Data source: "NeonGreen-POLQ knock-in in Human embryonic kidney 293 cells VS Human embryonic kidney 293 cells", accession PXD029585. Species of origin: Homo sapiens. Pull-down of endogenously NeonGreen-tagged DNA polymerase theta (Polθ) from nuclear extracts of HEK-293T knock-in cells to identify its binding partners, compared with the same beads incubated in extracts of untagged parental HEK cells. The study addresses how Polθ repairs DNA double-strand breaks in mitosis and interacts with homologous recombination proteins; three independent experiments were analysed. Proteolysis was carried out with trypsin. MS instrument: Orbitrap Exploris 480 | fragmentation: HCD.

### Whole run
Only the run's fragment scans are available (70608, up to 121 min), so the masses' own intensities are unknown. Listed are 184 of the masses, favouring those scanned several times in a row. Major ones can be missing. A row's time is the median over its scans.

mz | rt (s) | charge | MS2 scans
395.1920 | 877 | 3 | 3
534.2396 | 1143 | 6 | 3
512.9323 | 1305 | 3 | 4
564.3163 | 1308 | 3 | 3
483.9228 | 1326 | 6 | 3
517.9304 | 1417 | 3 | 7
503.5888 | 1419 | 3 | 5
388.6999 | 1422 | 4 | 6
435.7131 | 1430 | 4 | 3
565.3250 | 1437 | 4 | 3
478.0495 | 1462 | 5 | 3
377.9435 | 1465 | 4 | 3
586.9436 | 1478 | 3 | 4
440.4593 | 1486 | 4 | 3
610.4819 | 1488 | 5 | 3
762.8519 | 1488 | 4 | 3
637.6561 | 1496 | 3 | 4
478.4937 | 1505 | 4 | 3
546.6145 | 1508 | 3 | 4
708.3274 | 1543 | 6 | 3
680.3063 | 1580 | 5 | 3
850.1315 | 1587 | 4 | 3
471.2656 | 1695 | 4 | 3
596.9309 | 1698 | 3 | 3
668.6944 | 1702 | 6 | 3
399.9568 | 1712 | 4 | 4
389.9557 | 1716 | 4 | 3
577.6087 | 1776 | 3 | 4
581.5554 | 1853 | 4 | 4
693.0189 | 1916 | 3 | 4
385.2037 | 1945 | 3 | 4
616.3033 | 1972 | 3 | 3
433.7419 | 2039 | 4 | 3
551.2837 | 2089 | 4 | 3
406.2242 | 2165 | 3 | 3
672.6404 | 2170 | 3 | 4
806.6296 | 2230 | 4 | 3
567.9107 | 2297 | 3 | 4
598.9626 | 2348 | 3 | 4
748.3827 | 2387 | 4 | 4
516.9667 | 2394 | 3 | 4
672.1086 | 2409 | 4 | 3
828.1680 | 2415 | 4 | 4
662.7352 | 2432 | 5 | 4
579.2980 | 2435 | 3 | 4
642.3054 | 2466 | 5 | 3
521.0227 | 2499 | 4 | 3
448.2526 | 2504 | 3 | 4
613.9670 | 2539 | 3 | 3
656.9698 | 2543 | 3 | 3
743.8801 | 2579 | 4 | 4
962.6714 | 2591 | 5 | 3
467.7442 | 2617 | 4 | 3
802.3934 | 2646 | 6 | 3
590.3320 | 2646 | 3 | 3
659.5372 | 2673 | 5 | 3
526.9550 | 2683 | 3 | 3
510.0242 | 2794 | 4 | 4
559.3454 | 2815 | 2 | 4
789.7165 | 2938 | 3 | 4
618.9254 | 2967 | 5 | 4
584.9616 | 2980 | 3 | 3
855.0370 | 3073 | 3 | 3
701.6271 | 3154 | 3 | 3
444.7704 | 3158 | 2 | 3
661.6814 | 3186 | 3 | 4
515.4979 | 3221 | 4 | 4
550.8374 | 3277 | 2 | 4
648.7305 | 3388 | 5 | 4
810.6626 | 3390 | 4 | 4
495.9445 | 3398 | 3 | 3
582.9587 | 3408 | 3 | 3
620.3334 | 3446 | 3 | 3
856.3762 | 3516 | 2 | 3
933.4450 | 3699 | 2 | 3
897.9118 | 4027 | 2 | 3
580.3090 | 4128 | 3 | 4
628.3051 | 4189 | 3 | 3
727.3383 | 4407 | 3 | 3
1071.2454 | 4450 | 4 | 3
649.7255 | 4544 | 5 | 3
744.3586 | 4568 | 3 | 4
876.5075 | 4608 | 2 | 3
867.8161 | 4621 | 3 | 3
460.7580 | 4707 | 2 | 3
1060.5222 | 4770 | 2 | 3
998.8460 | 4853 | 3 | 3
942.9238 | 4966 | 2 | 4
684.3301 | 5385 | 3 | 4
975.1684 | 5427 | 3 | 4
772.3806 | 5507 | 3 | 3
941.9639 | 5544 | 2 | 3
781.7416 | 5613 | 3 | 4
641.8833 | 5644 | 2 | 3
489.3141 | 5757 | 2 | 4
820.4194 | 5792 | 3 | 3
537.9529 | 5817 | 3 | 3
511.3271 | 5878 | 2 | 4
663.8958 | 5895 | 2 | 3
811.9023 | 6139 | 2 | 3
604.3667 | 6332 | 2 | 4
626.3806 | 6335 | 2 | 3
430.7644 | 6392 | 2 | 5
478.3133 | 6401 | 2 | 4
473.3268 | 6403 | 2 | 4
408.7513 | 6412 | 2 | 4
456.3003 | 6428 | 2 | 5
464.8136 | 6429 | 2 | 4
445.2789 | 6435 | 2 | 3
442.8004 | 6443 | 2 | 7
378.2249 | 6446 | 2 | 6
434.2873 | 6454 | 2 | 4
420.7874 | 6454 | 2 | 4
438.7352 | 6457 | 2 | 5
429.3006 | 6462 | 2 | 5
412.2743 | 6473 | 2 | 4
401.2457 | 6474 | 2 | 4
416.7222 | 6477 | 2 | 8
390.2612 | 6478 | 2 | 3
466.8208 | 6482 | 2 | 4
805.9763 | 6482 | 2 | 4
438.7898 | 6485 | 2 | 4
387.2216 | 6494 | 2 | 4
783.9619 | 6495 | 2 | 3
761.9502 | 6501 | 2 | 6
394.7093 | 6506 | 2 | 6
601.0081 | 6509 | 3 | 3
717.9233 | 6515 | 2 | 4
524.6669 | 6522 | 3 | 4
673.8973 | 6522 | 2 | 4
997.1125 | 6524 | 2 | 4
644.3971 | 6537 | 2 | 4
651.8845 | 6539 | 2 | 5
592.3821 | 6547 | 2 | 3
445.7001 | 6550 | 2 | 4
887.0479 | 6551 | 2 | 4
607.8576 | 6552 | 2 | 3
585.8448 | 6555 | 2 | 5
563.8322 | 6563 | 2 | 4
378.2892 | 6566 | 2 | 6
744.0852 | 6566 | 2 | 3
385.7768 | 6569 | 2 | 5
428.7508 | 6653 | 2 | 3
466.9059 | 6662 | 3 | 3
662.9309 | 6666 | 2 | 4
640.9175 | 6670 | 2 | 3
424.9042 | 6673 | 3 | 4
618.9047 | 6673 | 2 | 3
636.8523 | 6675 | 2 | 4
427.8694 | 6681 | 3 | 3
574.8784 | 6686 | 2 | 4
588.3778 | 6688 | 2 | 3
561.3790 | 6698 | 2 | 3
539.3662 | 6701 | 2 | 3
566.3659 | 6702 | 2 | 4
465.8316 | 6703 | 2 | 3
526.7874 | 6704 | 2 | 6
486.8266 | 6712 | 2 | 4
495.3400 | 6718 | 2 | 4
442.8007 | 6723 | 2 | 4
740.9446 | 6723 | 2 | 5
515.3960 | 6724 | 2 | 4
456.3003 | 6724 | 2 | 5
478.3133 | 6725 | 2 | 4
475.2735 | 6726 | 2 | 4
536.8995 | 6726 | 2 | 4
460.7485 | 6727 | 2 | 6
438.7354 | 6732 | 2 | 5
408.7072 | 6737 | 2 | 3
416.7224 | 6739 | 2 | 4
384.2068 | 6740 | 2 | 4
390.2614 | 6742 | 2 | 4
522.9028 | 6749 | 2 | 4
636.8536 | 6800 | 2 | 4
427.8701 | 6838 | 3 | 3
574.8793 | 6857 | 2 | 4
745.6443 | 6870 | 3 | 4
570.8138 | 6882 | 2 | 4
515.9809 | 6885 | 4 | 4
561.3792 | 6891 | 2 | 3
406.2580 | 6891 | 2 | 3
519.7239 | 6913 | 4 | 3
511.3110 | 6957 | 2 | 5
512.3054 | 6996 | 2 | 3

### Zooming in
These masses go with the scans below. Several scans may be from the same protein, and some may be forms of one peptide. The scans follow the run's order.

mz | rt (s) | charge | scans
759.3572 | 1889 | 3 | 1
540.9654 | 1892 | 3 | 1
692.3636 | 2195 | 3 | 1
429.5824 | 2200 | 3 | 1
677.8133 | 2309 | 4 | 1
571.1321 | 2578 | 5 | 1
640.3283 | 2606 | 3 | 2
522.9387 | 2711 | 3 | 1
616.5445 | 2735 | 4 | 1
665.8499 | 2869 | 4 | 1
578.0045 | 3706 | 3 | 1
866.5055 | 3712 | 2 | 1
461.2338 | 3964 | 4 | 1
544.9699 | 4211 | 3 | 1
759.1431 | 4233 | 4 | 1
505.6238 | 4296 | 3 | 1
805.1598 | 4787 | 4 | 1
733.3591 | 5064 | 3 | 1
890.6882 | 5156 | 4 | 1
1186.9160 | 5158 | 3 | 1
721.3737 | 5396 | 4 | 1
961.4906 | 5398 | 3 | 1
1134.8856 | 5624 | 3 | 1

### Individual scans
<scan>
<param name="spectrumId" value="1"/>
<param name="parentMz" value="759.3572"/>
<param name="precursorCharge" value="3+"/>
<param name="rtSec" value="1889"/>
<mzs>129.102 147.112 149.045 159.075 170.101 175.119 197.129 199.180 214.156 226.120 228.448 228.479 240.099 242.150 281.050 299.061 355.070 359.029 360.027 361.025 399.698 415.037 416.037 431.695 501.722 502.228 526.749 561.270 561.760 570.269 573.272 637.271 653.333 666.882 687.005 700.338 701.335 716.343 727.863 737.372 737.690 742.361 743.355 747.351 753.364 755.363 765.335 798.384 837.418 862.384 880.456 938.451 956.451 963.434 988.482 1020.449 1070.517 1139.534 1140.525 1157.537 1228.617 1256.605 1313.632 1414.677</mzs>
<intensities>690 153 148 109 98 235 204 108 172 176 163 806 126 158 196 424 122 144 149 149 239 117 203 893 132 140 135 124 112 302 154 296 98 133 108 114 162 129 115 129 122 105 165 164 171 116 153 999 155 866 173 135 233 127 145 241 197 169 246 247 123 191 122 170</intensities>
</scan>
Possible identities:
* QLEPRTETDSVGTPQSNGGM[+15.9949]R [90%]
Source protein: Rac GTPase-activating protein 1 (RACGAP1, Q9H0H5)
Fragment matches: 798.384 y8-CH4SO; 431.695 y8 2+; 862.384 y8; 570.269 b10-H2O 2+; 637.271 y6; 1157.537 b10; 1140.525 b10-NH3; 1020.449 y10; 399.698 y8-CH4SO 2+; 175.119 y1; 956.451 y10-CH4SO; 1070.517 b9; 1256.605 b11; 226.120 internal PQ; 214.156 a2; 753.364 precursor-H2O 3+; 1414.677 b13; 1139.534 b10-H2O; 747.351 b14-H2O 2+; 701.335 y7-CH4SO; 242.150 b2; 837.418 b7-NH3; 573.272 y6-CH4SO; 765.335 y7; 502.228 y10-H2O 2+ iso1; 526.749 b9-H2O 2+; 938.451 b8-NH3; 501.722 y10-H2O 2+; 963.434 y9; 1228.617 a11; 1313.632 b12; 159.075 internal GT

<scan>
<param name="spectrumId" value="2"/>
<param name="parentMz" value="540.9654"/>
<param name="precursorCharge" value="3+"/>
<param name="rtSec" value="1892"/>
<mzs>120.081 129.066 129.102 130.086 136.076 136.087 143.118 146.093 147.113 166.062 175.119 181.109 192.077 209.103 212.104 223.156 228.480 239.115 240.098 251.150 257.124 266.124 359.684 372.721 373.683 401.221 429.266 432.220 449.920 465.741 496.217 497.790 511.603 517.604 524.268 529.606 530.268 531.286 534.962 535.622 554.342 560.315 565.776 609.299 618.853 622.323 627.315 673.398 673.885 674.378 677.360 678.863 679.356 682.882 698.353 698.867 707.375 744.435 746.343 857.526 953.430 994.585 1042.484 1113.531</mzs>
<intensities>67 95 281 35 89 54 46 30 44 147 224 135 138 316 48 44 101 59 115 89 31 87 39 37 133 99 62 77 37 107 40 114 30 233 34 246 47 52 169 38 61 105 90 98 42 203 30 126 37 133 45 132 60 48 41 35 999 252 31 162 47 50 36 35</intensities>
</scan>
Possible identities:
* QQQELHLALKQER [99%]
Source protein: Ribosomal RNA processing protein 36 homolog (RRP36, Q96EU6)
Fragment matches: 744.435 y6; 175.119 y1; 534.962 precursor-H2O 3+; 857.526 y7; 373.683 b6-H2O 2+; 674.378 y11-NH3 2+; 673.398 y5; 240.098 b2-NH3; 497.790 y8 2+; 465.741 b8-H2O 2+; 560.315 y4; 609.299 b5-H2O; 432.220 y3; 429.266 y7 2+; 554.342 y9 2+; 239.115 b2-H2O; 531.286 b9 2+; 994.585 y8; 682.882 y11 2+; 618.853 y10 2+; 496.217 b4-H2O; 673.885 y11-H2O 2+; 372.721 y6 2+; 257.124 b2; 627.315 b5

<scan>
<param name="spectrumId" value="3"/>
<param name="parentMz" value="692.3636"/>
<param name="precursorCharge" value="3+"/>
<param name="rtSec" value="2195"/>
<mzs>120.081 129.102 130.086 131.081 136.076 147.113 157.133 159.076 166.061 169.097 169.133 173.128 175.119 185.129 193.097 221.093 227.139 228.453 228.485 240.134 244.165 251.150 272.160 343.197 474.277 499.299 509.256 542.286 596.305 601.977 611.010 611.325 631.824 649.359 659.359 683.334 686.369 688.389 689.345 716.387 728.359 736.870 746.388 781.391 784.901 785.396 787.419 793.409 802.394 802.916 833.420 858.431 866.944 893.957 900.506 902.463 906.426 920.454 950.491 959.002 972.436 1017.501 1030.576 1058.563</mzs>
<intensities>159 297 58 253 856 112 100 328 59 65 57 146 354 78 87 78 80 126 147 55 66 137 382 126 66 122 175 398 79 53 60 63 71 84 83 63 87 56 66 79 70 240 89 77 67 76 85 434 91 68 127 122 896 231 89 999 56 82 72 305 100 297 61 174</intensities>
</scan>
Possible identities:
* SALAFLNRGQPSSSNAGNKR [99%]
Source protein: Rac GTPase-activating protein 1 (RACGAP1, Q9H0H5)
Fragment matches: 902.463 y17 2+; 866.944 y16 2+; 793.409 y15 2+; 272.160 b3; 175.119 y1; 159.076 b2; 959.002 y18 2+; 1017.501 y10; 131.081 a2; 736.870 y14 2+; 893.957 y17-NH3 2+; 509.256 y10 2+; 1058.563 b10; 120.081 F immonium; 833.420 y8; 343.197 b4; 858.431 y16-NH3 2+; 157.133 internal AL-CO; 746.388 y7; 659.359 y6; 920.454 y9; 185.129 internal AL; 785.396 y15-NH3 2+ iso1; 950.491 y18-NH3 2+; 728.359 y14-NH3 2+; 784.901 y15-NH3 2+; 244.165 a3; 474.277 y4; 1030.576 a10; 601.977 y17 3+

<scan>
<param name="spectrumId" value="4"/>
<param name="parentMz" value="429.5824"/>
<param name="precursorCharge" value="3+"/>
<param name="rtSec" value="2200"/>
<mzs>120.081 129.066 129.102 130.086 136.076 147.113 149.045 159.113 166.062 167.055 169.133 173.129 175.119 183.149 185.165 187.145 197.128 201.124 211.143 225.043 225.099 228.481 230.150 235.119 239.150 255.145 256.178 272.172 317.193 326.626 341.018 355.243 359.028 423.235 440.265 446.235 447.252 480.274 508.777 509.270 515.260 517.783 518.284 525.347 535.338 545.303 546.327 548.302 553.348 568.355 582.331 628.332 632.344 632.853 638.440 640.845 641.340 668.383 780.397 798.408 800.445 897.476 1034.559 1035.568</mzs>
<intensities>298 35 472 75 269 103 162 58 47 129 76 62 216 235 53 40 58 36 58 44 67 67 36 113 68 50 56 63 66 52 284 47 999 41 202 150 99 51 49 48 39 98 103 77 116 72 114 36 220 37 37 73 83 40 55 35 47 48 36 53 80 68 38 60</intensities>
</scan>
Possible identities:
* KLQEEIVNSVK [90%]
Source protein: Iron-sulfur clusters transporter ABCB7, mitochondrial (ABCB7, O75027)
Fragment matches: 129.102 y1-H2O; 546.327 y5; 147.113 y1; 447.252 y4; 130.086 y1-NH3; 628.332 b5
Further peaks fit a co-eluting peptide: VRVPTIPITKPHTMKPAPR, 5+, precursor 428.66. Ions: 175.119 y1; 256.178 b2; 272.172 y2; 355.243 b3; 440.265 y4; 553.348 b5; 568.355 y5; 800.445 y7; 1034.559 y9

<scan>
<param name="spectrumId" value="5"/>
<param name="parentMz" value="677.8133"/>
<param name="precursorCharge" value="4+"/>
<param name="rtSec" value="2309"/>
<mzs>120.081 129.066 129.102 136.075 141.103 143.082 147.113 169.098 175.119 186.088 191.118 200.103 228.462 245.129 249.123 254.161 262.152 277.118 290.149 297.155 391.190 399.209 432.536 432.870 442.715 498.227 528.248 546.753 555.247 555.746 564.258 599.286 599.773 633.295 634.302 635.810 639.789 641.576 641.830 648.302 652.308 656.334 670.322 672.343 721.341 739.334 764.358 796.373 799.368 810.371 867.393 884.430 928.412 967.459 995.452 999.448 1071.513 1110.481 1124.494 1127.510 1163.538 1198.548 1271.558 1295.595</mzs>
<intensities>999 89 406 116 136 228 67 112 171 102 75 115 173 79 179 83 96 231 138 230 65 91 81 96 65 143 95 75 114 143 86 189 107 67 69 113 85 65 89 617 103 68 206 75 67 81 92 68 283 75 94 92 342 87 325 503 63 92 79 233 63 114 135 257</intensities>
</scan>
Possible identities:
* AAFEPRPGEDSAGQPAQAEEAAEHSR [99%]
Source protein: Tigger transposable element-derived protein 5 (TIGD5, Q53EQ6)
Fragment matches: 120.081 F immonium; 648.302 y12 2+; 999.448 y9; 928.412 y8; 799.368 y7; 1295.595 y12; 1127.510 y10; 277.118 internal FE; 297.155 internal QPA; 143.082 b2; 670.322 y6; 599.286 y5; 249.123 internal FE-CO; 175.119 y1; 498.227 b5-H2O; 555.746 y10-NH3 2+; 290.149 b3; 141.103 internal PA-CO; 200.103 internal AQ; 1198.548 y11; 555.247 y10-H2O 2+; 169.098 internal PA; 599.773 y11 2+; 652.308 y6-H2O; 186.088 internal GQ; 432.870 y12 3+ iso1; 262.152 y2; 528.248 y4; 1110.481 y10-NH3; 399.209 y3; 129.066 internal AG; 564.258 y10 2+; 639.789 y12-NH3 2+; 254.161 internal PR; 432.536 y12 3+; 672.343 b6

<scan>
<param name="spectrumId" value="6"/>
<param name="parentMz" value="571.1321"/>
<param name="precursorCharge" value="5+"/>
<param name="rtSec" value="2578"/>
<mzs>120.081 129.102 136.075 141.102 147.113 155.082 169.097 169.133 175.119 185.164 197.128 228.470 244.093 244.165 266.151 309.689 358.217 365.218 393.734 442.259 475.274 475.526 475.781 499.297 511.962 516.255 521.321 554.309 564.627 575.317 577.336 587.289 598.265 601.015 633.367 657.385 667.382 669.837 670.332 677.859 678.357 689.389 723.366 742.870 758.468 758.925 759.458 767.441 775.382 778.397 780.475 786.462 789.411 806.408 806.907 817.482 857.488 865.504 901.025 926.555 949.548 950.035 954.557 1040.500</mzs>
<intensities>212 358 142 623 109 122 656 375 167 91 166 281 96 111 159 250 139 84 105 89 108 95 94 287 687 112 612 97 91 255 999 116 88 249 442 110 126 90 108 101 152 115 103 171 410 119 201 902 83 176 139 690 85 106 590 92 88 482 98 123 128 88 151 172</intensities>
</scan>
Possible identities:
* RPLPGPPAPAPAPVPAARPPPPAPGPRPR [90%]
Source protein: Tigger transposable element-derived protein 5 (TIGD5, Q53EQ6)
Fragment matches: 577.336 y17 3+; 767.441 y15 2+; 786.462 b8; 511.962 y15 3+; 169.097 internal PA; 141.102 internal PA-CO; 521.321 b5; 865.504 y17 2+; 633.367 y19 3+; 758.468 a8; 169.133 internal PV-CO; 309.689 b6 2+; 601.015 y18 3+; 175.119 y1; 197.128 internal PV; 266.151 internal PPA; 954.557 b10; 358.217 b7 2+; 949.548 y19 2+; 926.555 a10; 155.082 internal PG; 758.925 y15-NH3 2+; 689.389 y21 3+; 393.734 b8 2+; 901.025 y18 2+; 442.259 b9 2+; 857.488 b18 2+; 365.218 internal PLPG
Further peaks fit a co-eluting peptide: TRLQPEEADVPAYPK, 3+, precursor 571.96. Ions: 147.113 y1; 244.165 y2; 499.297 b4; 575.317 y5; 789.411 y7; 1040.500 b9

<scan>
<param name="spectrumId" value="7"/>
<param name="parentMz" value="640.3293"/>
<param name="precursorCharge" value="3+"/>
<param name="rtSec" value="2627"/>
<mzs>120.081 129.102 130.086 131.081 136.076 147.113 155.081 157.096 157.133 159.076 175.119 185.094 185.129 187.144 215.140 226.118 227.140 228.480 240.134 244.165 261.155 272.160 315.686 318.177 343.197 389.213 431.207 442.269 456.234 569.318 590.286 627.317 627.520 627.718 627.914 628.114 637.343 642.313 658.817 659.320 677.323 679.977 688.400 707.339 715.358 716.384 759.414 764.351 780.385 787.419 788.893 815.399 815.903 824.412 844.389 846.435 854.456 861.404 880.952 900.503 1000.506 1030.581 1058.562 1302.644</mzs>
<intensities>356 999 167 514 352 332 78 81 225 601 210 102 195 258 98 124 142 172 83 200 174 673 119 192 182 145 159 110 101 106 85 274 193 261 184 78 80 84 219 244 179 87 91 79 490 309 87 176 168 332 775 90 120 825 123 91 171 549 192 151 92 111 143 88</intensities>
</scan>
Compared with scan 3, the neutral mass is about 156.10 Da lighter. The peaks in common include scan 3's b2, b3, b4 and b10. Moved by the same mass: scan 3's y4 to 318.177 (y3 here), y7 to 590.286 (y6 here), y8 to 677.323 (y7 here), y9 to 764.351 (y8 here), y10 to 861.404 (y9 here).
Possible identities:
* SALAFLNRGQPSSSNAGNK [99%]
Source protein: Rac GTPase-activating protein 1 (RACGAP1, Q9H0H5)
Fragment matches: 129.102 y1-H2O; 824.412 y16 2+; 788.893 y15 2+; 272.160 b3; 159.076 b2; 861.404 y9; 131.081 y2 2+; 715.358 y14 2+; 120.081 F immonium; 147.113 y1; 659.320 y13 2+ iso1; 157.133 internal AL-CO; 658.817 y13 2+; 244.165 a3; 185.129 internal AL; 318.177 y3; 880.952 y17 2+; 343.197 b4; 677.323 y7; 764.351 y8; 261.155 y2; 780.385 y15-NH3 2+; 130.086 y1-NH3; 431.207 y9 2+; 389.213 y4; 1058.562 b10; 226.118 internal QP; 815.903 y16-NH3 2+; 1030.581 a10; 456.234 internal NRGQ; 815.399 y16-H2O 2+; 590.286 y6

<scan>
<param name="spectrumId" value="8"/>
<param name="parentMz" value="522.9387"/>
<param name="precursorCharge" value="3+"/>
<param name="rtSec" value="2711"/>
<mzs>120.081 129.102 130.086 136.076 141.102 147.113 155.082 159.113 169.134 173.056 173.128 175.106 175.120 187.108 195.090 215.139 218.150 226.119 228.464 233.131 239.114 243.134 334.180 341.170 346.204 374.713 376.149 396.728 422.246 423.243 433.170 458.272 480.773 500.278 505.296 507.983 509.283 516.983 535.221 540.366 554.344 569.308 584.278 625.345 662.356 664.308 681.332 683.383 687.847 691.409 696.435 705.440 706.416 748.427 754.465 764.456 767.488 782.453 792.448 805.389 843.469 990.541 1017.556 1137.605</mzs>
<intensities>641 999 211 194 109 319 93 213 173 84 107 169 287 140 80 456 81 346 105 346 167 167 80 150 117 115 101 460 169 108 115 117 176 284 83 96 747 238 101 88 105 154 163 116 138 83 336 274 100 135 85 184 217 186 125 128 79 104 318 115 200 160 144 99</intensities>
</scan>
Possible identities:
* RLGGIGHTPAGPYDGV [90%]
Source protein: Tigger transposable element-derived protein 5 (TIGD5, Q53EQ6)
Fragment matches: 509.283 b11 2+; 396.728 b8 2+; 226.119 internal PAG; 792.448 b8; 500.278 b11-H2O 2+; 136.076 Y immonium; 480.773 b10 2+; 175.106 y2; 1017.556 b11; 764.456 a8; 346.204 b7 2+; 433.170 internal GPYD; 554.344 b6; 376.149 internal PYD; 687.847 b14-H2O 2+

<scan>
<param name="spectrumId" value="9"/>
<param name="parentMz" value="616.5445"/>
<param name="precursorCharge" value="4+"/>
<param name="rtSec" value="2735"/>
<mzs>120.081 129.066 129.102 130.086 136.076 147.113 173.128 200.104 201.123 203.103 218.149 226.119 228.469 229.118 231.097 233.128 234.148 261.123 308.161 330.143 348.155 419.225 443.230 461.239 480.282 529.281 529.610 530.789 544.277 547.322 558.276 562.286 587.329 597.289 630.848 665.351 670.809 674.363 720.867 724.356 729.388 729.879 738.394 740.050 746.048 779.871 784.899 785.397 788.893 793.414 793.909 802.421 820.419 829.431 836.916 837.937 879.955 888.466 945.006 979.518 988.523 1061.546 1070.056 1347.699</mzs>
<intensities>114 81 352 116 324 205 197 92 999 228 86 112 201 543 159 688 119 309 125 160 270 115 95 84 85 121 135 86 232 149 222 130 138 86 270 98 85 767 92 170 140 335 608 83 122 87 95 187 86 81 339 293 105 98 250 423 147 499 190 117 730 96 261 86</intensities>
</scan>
Possible identities:
* TETDSVGTPQSNGGMRLHDFVSK [90%]
Source protein: Rac GTPase-activating protein 1 (RACGAP1, Q9H0H5)
Fragment matches: 129.102 y1-H2O; 836.916 y15 2+; 203.103 a2; 558.276 y15 3+; 147.113 y1; 724.356 y13 2+; 231.097 b2; 234.148 y2; 130.086 y1-NH3; 120.081 F immonium; 779.871 y14-NH3 2+; 480.282 y4

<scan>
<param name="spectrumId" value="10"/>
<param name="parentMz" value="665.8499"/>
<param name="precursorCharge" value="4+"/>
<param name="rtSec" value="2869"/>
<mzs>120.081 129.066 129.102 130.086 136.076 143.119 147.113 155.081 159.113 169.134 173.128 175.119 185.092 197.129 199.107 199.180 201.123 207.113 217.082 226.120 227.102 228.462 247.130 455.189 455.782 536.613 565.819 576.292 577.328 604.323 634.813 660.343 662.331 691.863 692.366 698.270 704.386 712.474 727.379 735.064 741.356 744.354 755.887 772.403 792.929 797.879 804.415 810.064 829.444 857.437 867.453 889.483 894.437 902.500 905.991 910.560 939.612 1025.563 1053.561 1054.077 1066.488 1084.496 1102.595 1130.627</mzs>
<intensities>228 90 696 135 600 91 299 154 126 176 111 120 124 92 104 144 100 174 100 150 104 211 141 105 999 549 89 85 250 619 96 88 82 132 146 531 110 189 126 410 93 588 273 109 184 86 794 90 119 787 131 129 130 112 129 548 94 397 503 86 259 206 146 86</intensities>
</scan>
Possible identities:
* RESELELPVPGAGGDGADPGLSKRPR [90%]
Source protein: Isoform 6 of RNA binding protein fox-1 homolog 2 (RBFOX2, O43251-6)
Fragment matches: 455.782 y8 2+; 804.415 y17 2+; 857.437 b7; 604.323 b11 2+; 744.354 b6; 536.613 y17 3+; 910.560 y8; 1053.561 b9; 1025.563 a9; 755.887 y16 2+; 577.328 y11 2+; 169.134 internal PV-CO; 155.081 internal PG; 226.120 internal PGA; 692.366 y14 2+ iso1; 691.863 y14 2+; 727.379 y15 2+; 175.119 y1; 829.444 a7; 173.128 internal LS-CO; 455.189 internal PGAGGD; 201.123 internal LS; 217.082 internal ES; 197.129 internal PV; 129.066 internal GA

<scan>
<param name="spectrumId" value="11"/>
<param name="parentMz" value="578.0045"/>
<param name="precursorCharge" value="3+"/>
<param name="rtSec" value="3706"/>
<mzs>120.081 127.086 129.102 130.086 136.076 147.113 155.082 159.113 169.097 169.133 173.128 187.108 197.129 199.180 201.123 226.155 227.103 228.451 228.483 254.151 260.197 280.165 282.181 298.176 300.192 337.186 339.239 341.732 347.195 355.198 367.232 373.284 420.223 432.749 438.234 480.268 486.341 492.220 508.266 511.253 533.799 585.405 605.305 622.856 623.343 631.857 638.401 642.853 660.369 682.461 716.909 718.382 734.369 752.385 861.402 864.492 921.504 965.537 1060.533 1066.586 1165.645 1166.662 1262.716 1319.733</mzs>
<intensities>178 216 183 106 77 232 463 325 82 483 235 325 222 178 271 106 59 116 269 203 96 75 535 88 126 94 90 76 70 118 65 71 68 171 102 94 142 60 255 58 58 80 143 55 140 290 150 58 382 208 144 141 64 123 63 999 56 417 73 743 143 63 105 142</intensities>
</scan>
Possible identities:
* VSLLGPVTTPEHQLLK [99%]
Source protein: Rac GTPase-activating protein 1 (RACGAP1, Q9H0H5)
Fragment matches: 864.492 y7; 1066.586 y9; 282.181 b3-H2O; 169.133 internal PV-CO; 155.082 internal GP; 965.537 y8; 660.369 y12 2+; 187.108 b2; 159.113 a2; 631.857 y11 2+; 201.123 internal SL; 173.128 internal SL-CO; 147.113 y1; 197.129 internal PV; 127.086 internal GP-CO; 254.151 internal GPV; 129.102 y1-H2O; 432.749 y7 2+; 638.401 y5; 716.909 y13 2+; 1165.645 y10; 605.305 internal PEHQL; 1319.733 y12; 623.343 y11-NH3 2+; 300.192 b3; 355.198 internal GPVT; 130.086 y1-NH3; 1262.716 y11; 260.197 y2; 298.176 internal PVT; 169.097 b2-H2O; 280.165 internal PVT-H2O; 373.284 y3; 367.232 internal LGPV; 492.220 internal PEHQ; 227.103 internal PE; 533.799 y9 2+; 622.856 y11-H2O 2+

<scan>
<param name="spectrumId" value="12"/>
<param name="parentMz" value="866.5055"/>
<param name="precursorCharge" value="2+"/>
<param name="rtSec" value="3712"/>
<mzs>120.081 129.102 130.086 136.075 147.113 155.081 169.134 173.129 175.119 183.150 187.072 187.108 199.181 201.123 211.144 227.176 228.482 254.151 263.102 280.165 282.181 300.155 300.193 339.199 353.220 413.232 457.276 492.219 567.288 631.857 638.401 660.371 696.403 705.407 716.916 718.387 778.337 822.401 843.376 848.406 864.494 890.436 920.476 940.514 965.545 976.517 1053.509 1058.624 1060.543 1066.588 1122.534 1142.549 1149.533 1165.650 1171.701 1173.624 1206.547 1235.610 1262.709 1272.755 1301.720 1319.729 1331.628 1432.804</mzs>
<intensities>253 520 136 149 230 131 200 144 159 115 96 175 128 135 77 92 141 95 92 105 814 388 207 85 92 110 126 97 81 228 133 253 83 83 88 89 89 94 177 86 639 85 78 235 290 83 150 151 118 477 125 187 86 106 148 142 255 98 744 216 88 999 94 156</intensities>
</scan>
The same neutral mass as scan 11, at another charge and at about the same time. Shared peaks include that scan's y8, y9, y10, y11, y11 2+, y12, y12 2+ and y13 2+.
Possible identities:
* VSLLGPVTTPEHQLLK [99%]
Source protein: Rac GTPase-activating protein 1 (RACGAP1, Q9H0H5)
Fragment matches: 1319.729 y12; 282.181 b3-H2O; 1262.709 y11; 864.494 y7; 129.102 y1-H2O; 1066.588 y9; 300.155 internal TTP; 965.545 y8; 660.371 y12 2+; 147.113 y1; 631.857 y11 2+; 300.193 b3; 187.108 b2; 1432.804 y13; 173.129 internal SL-CO; 130.086 y1-NH3; 201.123 internal SL; 638.401 y5; 155.081 internal GP; 199.181 internal LL-CO; 1165.650 y10; 492.219 internal PEHQ; 254.151 internal GPV; 227.176 internal LL; 718.387 internal PEHQLL; 716.916 y13 2+; 1301.720 y12-H2O

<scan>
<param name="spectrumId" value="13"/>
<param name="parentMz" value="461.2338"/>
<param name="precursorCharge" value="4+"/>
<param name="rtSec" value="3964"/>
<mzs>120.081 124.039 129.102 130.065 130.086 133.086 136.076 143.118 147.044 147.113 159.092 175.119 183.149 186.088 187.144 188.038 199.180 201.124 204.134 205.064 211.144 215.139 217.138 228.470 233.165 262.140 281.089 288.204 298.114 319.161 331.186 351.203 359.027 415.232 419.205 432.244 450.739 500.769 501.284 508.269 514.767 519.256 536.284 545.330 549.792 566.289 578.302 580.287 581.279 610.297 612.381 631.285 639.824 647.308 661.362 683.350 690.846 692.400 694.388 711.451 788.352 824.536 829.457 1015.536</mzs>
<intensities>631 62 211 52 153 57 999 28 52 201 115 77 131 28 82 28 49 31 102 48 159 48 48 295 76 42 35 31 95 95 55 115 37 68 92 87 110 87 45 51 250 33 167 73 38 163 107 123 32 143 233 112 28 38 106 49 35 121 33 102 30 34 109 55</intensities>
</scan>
Possible identities:
* FRDPDLRQMFGQFGK [99%]
Source protein: Isoform 6 of RNA binding protein fox-1 homolog 2 (RBFOX2, O43251-6) (or a close relative)
Fragment matches: 120.081 F immonium; 514.767 b8 2+; 129.102 y1-H2O; 147.113 y1; 536.284 y5; 130.086 y1-NH3; 580.287 b9 2+; 351.203 y3; 631.285 b5; 450.739 b7 2+; 204.134 y2; 419.205 b3; 683.350 y6; 519.256 y5-NH3
Further peaks fit a co-eluting peptide: YGM[+15.9949]WHFLLGDK, 3+, precursor 461.56. Ions: 262.140 y2; 319.161 y3; 432.244 y4; 545.330 y5; 692.400 y6; 829.457 y7; 1015.536 y8

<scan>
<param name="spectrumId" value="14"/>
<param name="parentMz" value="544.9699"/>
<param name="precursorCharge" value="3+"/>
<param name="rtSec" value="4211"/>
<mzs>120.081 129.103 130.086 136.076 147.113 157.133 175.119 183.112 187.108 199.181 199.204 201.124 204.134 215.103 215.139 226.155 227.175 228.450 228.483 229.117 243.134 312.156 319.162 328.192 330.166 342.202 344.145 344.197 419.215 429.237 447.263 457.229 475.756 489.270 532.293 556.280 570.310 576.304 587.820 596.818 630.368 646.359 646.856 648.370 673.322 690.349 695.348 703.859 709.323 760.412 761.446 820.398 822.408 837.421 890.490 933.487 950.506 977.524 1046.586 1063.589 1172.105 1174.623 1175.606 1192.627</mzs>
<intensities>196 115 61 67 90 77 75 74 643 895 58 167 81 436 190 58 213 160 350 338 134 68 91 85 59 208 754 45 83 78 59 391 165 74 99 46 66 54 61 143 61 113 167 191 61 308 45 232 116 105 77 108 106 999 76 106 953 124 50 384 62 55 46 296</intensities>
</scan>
Possible identities:
* ILDVEIIFNERGSK [99%]
Source protein: Isoform 6 of RNA binding protein fox-1 homolog 2 (RBFOX2, O43251-6) (or a close relative)
Fragment matches: 837.421 y7; 950.506 y8; 199.181 a2; 344.145 internal DVE; 187.108 internal DV-CO; 215.103 internal DV; 457.229 internal LDVE; 1063.589 y9; 229.117 internal LD; 690.349 y6; 1192.627 y10; 703.859 y12 2+; 227.175 b2; 342.202 b3; 120.081 F immonium; 215.139 internal EI-CO; 646.856 y11 2+ iso1; 201.124 internal LD-CO; 475.756 y8 2+; 596.818 y10 2+; 243.134 internal EI; 129.103 y1-H2O; 646.359 y11 2+; 820.398 y7-NH3; 933.487 y8-NH3; 760.412 y13 2+; 532.293 y9 2+; 147.113 y1; 419.215 y7 2+; 570.310 b5; 130.086 y1-NH3; 673.322 y6-NH3; 587.820 y10-H2O 2+; 447.263 y4; 1174.623 y10-H2O; 576.304 y5; 1175.606 y10-NH3; 695.348 y12-NH3 2+

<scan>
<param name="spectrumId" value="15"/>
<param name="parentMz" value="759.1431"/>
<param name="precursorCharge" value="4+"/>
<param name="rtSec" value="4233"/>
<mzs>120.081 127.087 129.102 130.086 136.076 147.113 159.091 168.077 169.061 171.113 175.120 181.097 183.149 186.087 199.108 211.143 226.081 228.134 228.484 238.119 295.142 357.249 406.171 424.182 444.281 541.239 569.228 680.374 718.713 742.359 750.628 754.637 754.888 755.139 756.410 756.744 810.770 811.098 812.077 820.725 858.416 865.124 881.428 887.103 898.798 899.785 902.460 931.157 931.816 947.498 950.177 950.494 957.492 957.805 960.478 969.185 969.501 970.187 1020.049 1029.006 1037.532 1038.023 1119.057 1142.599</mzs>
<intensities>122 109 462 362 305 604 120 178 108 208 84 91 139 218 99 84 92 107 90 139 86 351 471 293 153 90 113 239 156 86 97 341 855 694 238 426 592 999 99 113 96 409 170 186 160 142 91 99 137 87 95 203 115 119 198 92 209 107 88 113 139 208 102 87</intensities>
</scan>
Possible identities:
* QGGPTYYIDTNALRVPRENMEAISPLK [90%]
Source protein: Actin-like protein 6A (ACTL6A, O96019)
Fragment matches: 811.098 y21 3+ iso1; 754.888 precursor-NH3 4+; 755.139 precursor-NH3 4+ iso1; 147.113 y1; 810.770 y21 3+; 129.102 y1-H2O; 756.744 y20 3+ iso1; 865.124 y22 3+; 130.086 y1-NH3; 357.249 y3; 754.637 precursor-H2O 4+; 136.076 Y immonium; 424.182 b5-NH3; 680.374 y18 3+; 756.410 y20 3+; 186.087 b2; 171.113 internal PT-CO; 168.077 b2-H2O; 898.798 y23 3+; 718.713 y19 3+; 444.281 y4; 183.149 internal PL-CO; 169.061 b2-NH3; 199.108 internal PT; 931.157 y24 3+; 950.177 y25 3+; 226.081 b3-NH3; 969.185 y26 3+; 181.097 internal PT-H2O; 1020.049 y18 2+; 211.143 internal PL

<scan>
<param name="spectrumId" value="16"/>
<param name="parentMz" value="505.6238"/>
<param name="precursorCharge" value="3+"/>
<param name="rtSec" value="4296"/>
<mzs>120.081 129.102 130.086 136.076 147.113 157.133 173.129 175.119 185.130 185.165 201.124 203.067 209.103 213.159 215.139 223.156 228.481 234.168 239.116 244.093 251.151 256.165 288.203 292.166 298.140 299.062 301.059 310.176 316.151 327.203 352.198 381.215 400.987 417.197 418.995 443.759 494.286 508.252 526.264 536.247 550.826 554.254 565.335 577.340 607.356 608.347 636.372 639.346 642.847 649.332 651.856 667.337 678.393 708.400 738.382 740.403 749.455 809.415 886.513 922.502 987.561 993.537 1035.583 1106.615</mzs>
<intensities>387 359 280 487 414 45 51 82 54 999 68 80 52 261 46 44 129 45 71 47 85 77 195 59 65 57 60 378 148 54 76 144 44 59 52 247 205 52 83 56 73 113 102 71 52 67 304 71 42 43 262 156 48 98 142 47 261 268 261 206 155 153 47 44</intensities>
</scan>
Possible identities:
* VLSDLTHLAALAYK [99%]
Source protein: Tigger transposable element-derived protein 5 (TIGD5, Q53EQ6)
Fragment matches: 185.165 a2; 136.076 Y immonium; 147.113 y1; 310.176 y2; 129.102 y1-H2O; 636.372 y6; 130.086 y1-NH3; 651.856 y12 2+; 749.455 y7; 886.513 y8; 213.159 b2; 443.759 y8 2+; 494.286 y9 2+; 987.561 y9; 316.151 internal LSD; 381.215 y3; 565.335 y5; 708.400 y13 2+; 251.151 internal HL; 203.067 internal SD; 256.165 internal LAA; 352.198 internal LTH; 550.826 y10 2+; 239.116 internal TH; 201.124 internal LS; 608.347 y11 2+; 298.140 internal LSD-H2O; 417.197 internal SDLT; 292.166 y2-H2O; 327.203 internal AALA; 185.130 internal LA; 173.129 internal LS-CO; 215.139 internal LT; 157.133 internal LA-CO; 223.156 internal HL-CO; 642.847 y12-H2O 2+

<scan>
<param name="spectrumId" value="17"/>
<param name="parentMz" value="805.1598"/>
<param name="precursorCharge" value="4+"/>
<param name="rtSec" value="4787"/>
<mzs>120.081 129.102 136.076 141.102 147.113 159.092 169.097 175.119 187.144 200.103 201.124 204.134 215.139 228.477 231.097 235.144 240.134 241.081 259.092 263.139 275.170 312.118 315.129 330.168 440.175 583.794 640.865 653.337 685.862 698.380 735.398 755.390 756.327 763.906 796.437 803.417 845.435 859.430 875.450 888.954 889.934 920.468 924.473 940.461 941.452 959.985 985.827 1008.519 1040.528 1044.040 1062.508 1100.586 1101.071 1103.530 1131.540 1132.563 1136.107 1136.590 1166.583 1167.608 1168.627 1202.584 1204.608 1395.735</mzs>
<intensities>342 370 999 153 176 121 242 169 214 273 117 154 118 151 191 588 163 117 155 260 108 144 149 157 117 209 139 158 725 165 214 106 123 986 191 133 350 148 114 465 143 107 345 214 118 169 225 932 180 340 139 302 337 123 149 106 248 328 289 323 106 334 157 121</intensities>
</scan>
Possible identities:
* VYTADPYHALAPAASYGVGAVASLYR[+14.0157]GGYSR [30%]
Source protein: Isoform 6 of RNA binding protein fox-1 homolog 2 (RBFOX2, O43251-6) (or a close relative), if the peptide is right
Fragment matches: 136.076 Y immonium; 763.906 y15 2+; 1008.519 y20 2+; 685.862 y13 2+; 235.144 a2; 888.954 y17 2+; 845.435 y16 2+; 924.473 y18 2+; 1044.040 y21 2+; 1202.584 b11; 1100.586 y22 2+; 263.139 b2; 1136.107 y23 2+; 169.097 internal AP; 985.827 y29 3+; 735.398 y14 2+; 959.985 y19 2+; 175.119 y1; 240.134 internal APA; 653.337 internal PYHALA; 1204.608 y24 2+; 141.102 internal AP-CO; 1131.540 b10; 803.417 y24 3+; 201.124 internal SL; 755.390 y15-NH3 2+

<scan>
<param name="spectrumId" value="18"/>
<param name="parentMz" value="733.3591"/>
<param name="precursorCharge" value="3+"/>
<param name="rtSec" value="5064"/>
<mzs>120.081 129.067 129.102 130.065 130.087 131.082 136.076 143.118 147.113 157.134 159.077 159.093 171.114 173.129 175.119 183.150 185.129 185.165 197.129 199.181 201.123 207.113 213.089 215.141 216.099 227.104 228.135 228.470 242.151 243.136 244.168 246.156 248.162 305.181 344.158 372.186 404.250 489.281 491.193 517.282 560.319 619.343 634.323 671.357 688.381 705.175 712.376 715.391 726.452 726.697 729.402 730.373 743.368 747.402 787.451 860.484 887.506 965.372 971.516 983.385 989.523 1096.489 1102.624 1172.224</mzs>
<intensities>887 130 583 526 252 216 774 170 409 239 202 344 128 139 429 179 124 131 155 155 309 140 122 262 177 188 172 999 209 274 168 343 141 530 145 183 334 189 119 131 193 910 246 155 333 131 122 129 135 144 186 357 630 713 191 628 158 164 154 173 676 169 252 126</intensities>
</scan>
Possible identities:
* GTSNMSFEELLELQSQVGTK [99%]
Source protein: Ribosomal RNA processing protein 36 homolog (RRP36, Q96EU6)
Fragment matches: 619.343 y6; 120.081 F immonium; 747.402 y7; 989.523 y9; 860.484 y8; 129.102 y1-H2O; 305.181 y3; 147.113 y1; 730.373 y7-NH3; 404.250 y4; 130.087 y1-NH3; 1102.624 y10; 131.082 a2; 159.077 b2; 729.402 y7-H2O; 372.186 internal SQVG; 983.385 b9; 965.372 b9-H2O; 971.516 y9-H2O; 344.158 internal QSQ; 248.162 y2; 491.193 b5

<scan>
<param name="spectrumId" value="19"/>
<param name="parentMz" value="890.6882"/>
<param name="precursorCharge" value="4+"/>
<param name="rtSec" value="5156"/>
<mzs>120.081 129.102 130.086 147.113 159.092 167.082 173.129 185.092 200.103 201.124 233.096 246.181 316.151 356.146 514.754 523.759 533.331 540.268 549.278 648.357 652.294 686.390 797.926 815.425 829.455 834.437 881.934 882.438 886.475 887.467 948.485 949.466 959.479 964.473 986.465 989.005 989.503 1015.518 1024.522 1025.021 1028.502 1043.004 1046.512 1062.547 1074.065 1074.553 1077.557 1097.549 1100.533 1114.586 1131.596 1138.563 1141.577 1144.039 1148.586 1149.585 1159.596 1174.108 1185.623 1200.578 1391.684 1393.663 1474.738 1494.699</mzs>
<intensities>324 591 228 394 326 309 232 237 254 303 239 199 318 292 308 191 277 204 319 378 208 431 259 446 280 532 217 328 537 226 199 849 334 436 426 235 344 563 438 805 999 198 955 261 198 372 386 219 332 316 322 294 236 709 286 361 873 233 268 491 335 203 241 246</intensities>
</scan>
Possible identities:
* RLSTIDESGSILSDISFDKTDESLDWDSSLVK selected as M+1 [99%]
Source protein: Rac GTPase-activating protein 1 (RACGAP1, Q9H0H5)
Fragment matches: 1028.502 b10-H2O; 1046.512 b10; 1159.596 b11; 949.466 y8; 1025.021 b19-NH3 2+ iso1; 1144.039 y20 2+; 129.102 y1-H2O; 834.437 y7; 1200.578 y21 2+; 815.425 b7; 1024.522 b19-NH3 2+; 686.390 b6; 986.465 y17 2+; 147.113 y1; 648.357 y6; 1074.553 b20-H2O 2+; 1149.585 y10; 959.479 b9; 159.092 W immonium; 120.081 F immonium; 1131.596 a11; 316.151 internal LSD; 514.754 b10-H2O 2+; 201.124 internal LS; 533.331 y5; 1062.547 y9; 1494.699 y13; 1474.738 b14; 1141.577 b11-H2O; 173.129 internal LS-CO; 130.086 y1-NH3; 1393.663 y12; 246.181 y2; 1043.004 y18 2+; 523.759 b10 2+

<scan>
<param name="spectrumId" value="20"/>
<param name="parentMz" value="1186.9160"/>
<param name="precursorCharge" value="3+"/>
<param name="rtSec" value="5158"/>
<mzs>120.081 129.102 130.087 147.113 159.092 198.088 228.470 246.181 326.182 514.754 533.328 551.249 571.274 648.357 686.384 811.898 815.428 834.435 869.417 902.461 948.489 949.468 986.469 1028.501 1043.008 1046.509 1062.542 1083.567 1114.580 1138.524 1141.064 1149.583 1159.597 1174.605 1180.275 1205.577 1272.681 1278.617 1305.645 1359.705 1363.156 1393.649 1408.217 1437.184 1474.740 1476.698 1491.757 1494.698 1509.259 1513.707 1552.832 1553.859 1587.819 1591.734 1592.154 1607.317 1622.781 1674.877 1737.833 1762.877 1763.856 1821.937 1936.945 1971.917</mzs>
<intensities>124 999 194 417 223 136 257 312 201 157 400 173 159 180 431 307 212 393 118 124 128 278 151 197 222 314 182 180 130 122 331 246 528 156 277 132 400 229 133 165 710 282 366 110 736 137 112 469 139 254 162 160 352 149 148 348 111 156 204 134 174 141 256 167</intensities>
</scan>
Possible identities:
* RLSTIDESGSILSDISFDKTDESLDWDSSLVK [99%]
Source protein: Rac GTPase-activating protein 1 (RACGAP1, Q9H0H5)
Fragment matches: 129.102 y1-H2O; 1474.740 b14; 1363.156 b25 2+; 1159.597 b11; 1494.698 y13; 686.384 b6; 147.113 y1; 533.328 y5; 1272.681 b12; 834.435 y7; 1587.819 b15; 1141.064 b21 2+; 1046.509 b10; 246.181 y2; 811.898 y14 2+; 1393.649 y12; 949.468 y8; 1936.945 b18; 1513.707 b27 2+; 1149.583 y10; 1278.617 y11; 159.092 W immonium; 1043.008 y18 2+; 815.428 b7; 1737.833 y15; 1028.501 b10-H2O; 130.087 y1-NH3; 1062.542 y9; 648.357 y6; 1971.917 y17; 1359.705 b13; 514.754 b10-H2O 2+; 1674.877 b16; 986.469 y17 2+; 1591.734 b29-H2O 2+; 1821.937 b17; 1476.698 y13-H2O; 1305.645 b24 2+; 1205.577 b22 2+; 120.081 F immonium; 902.461 b8; 869.417 y15 2+; 1622.781 y14; 1437.184 y26 2+

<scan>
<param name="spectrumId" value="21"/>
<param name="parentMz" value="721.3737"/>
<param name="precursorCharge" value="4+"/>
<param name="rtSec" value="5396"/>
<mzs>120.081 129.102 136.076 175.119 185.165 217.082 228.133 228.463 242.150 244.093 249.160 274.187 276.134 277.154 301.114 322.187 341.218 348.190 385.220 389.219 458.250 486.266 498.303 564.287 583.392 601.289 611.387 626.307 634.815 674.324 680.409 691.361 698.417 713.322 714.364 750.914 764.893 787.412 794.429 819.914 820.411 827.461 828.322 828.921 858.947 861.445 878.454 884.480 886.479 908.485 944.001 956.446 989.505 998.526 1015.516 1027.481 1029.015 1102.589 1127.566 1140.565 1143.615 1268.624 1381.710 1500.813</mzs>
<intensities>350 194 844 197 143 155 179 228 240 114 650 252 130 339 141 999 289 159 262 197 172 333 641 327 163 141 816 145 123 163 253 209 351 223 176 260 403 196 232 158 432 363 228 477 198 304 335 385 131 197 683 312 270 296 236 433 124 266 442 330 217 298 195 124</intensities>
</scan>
Possible identities:
* RVEILSEGNEVQFIQLAKDFEDFR [99%]
Source protein: Rac GTPase-activating protein 1 (RACGAP1, Q9H0H5)
Fragment matches: 322.187 y2; 611.387 b5; 498.303 b4; 828.921 y13 2+; 1127.566 b10; 1027.481 y8; 820.411 y13-NH3 2+; 764.893 y12 2+; 884.480 b8; 827.461 b7; 698.417 b6; 120.081 b2-NH3 2+; 878.454 y14 2+; 1140.565 y9; 564.287 b10 2+; 956.446 y7; 1268.624 y10; 998.526 b9; 385.220 b3; 680.409 b6-H2O; 242.150 internal IQ; 713.322 y5; 691.361 y11 2+; 175.119 y1; 389.219 internal QFI; 1381.710 y11; 228.133 internal VQ; 583.392 a5; 819.914 y13-H2O 2+; 217.082 internal SE; 626.307 y10-NH3 2+; 301.114 internal EGN; 276.134 internal QF; 634.815 y10 2+; 244.093 internal NE
Further peaks fit a co-eluting peptide: YLAVESPFLKEVLSEPWR, 3+, precursor 721.72. Ions: 277.154 b2; 348.190 b3; 458.250 y3; 674.324 y5; 787.412 y6; 886.479 y7; 1015.516 y8; 1143.615 y9; 1500.813 y12

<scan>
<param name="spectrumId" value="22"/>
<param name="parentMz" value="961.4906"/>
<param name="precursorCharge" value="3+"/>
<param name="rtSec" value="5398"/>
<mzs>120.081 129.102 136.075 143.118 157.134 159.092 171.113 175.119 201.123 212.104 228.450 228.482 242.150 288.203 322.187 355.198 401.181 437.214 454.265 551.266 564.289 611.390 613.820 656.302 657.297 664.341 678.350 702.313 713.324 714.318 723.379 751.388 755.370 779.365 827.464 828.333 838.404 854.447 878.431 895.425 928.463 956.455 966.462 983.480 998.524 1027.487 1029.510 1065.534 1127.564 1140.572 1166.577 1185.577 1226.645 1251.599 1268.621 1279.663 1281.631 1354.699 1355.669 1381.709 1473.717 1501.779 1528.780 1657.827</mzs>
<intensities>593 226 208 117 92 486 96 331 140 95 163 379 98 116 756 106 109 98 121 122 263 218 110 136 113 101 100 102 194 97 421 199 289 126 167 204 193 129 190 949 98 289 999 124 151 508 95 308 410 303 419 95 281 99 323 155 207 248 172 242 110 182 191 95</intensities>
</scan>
The same neutral mass as scan 21, at another charge and at about the same time. The peaks in common include scan 21's y1, y2, y5, y7, y8, y9, y10 and y11.
Possible identities:
* RVEILSEGNEVQFIQLAKDFEDFR [99%]
Source protein: Rac GTPase-activating protein 1 (RACGAP1, Q9H0H5)
Fragment matches: 322.187 y2; 120.081 b2-NH3 2+; 1027.487 y8; 1127.564 b10; 175.119 y1; 1268.621 y10; 1140.572 y9; 956.455 y7; 1226.645 b11; 564.289 b10 2+; 1354.699 b12; 1381.709 y11; 611.390 b5; 751.388 b13 2+; 713.324 y5; 1528.780 y12; 1501.779 b13; 827.464 b7; 998.524 b9; 201.123 internal LS; 613.820 b11 2+; 1251.599 y10-NH3; 242.150 internal IQ; 437.214 y3

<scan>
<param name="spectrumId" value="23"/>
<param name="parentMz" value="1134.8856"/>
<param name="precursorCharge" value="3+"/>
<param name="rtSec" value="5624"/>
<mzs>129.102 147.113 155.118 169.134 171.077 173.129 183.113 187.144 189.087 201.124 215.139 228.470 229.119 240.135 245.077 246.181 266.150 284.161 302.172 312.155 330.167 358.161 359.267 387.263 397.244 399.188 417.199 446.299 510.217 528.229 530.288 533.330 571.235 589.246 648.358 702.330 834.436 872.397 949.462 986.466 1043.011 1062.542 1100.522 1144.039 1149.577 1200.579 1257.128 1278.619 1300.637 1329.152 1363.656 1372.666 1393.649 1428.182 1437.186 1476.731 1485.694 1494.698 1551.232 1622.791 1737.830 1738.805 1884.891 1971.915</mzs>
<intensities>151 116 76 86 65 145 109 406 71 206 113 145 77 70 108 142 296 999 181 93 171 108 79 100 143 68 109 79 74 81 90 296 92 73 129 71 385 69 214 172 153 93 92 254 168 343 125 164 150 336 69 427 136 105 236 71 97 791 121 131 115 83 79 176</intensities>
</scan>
Relative to scan 20, the neutral mass is about 156.09 Da lighter. Recurring here: that scan's y12, y13, y14, y15, y17, y17 2+, y18 2+ and y26 2+. Moved by the same mass: that scan's b6 to 530.288 (b5 here).
Possible identities:
* LSTIDESGSILSDISFDKTDESLDWDSSLVK [99%]
Source protein: Rac GTPase-activating protein 1 (RACGAP1, Q9H0H5)
Fragment matches: 284.161 b3-H2O; 1494.698 y13; 1372.666 y25 2+; 834.436 y7; 1200.579 y21 2+; 1329.152 y24 2+; 533.330 y5; 1144.039 y20 2+; 1437.186 y26 2+; 949.462 y8; 201.124 b2; 302.172 b3; 1971.915 y17; 986.466 y17 2+; 330.167 internal TID; 1149.577 y10; 1278.619 y11; 1043.011 y18 2+; 129.102 y1-H2O; 1300.637 y23 2+; 173.129 a2; 397.244 b4-H2O; 246.181 y2; 1393.649 y12; 1622.791 y14; 648.358 y6; 1257.128 y22 2+; 1551.232 y28 2+; 147.113 y1; 1737.830 y15; 215.139 y4-NH3 2+; 183.113 b2-H2O; 417.199 internal STID; 245.077 internal DE; 358.161 internal IDE; 1428.182 y26-H2O 2+; 1485.694 y27-H2O 2+; 1062.542 y9; 312.155 internal TID-H2O; 1100.522 y19 2+; 530.288 b5; 446.299 y4; 1884.891 y16; 359.267 y3; 229.119 internal ID; 189.087 internal ST; 872.397 b9-H2O; 1363.656 y25-H2O 2+; 171.077 internal ST-H2O

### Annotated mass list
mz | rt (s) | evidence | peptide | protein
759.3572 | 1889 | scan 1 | QLEPRTETDSVGTPQSNGGM[+15.9949]R | RACGAP1
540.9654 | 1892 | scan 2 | QQQELHLALKQER | RRP36
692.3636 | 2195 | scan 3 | SALAFLNRGQPSSSNAGNKR | RACGAP1
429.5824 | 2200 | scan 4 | KLQEEIVNSVK | ABCB7
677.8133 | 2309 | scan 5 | AAFEPRPGEDSAGQPAQAEEAAEHSR | TIGD5
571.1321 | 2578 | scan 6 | RPLPGPPAPAPAPVPAARPPPPAPGPRPR | TIGD5
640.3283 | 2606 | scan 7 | SALAFLNRGQPSSSNAGNK | RACGAP1
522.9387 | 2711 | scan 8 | RLGGIGHTPAGPYDGV | TIGD5
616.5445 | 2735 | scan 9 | TETDSVGTPQSNGGMRLHDFVSK | RACGAP1
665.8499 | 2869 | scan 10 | RESELELPVPGAGGDGADPGLSKRPR | RBFOX2
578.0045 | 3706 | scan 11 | VSLLGPVTTPEHQLLK | RACGAP1
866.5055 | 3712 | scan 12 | VSLLGPVTTPEHQLLK | RACGAP1
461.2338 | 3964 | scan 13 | FRDPDLRQMFGQFGK | RBFOX2 (or a close relative)
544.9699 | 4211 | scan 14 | ILDVEIIFNERGSK | RBFOX2 (or a close relative)
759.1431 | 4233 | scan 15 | QGGPTYYIDTNALRVPRENMEAISPLK | ACTL6A
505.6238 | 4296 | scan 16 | VLSDLTHLAALAYK | TIGD5
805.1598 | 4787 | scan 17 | VYTADPYHALAPAASYGVGAVASLYR[+14.0157]GGYSR (only a guess) | RBFOX2 (or a close relative), if the peptide is right
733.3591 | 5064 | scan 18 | GTSNMSFEELLELQSQVGTK | RRP36
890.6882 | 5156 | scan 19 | RLSTIDESGSILSDISFDKTDESLDWDSSLVK selected as M+1 | RACGAP1
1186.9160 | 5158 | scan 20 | RLSTIDESGSILSDISFDKTDESLDWDSSLVK | RACGAP1
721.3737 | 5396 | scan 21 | RVEILSEGNEVQFIQLAKDFEDFR | RACGAP1
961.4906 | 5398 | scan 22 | RVEILSEGNEVQFIQLAKDFEDFR | RACGAP1
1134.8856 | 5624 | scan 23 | LSTIDESGSILSDISFDKTDESLDWDSSLVK | RACGAP1

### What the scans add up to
- Scans 1, 3, 7, 9, 11, 12, 19, 20, 21, 22 and 23: 8 peptides of Rac GTPase-activating protein 1 (RACGAP1, Q9H0H5). These scans cover residues 18-41, 123-173, 265-292 and 572-587 of its 632 residues.
- Scans 2 and 18: 2 peptides of Ribosomal RNA processing protein 36 homolog (RRP36, Q96EU6). These scans cover residues 44-63 and 187-199 of its 259 residues.
- Scans 5, 6, 8 and 16: 4 peptides of Tigger transposable element-derived protein 5 (TIGD5, Q53EQ6). These scans cover residues 17-45, 483-522 and 627-642 of its 642 residues.
- Scans 10, 13 and 14: 3 peptides of Isoform 6 of RNA binding protein fox-1 homolog 2 (RBFOX2, O43251-6). These scans cover residues 24-49 and 192-220 of its 450 residues. 2 of the peptides could also come from a close relative. Scan 17 may belong here too.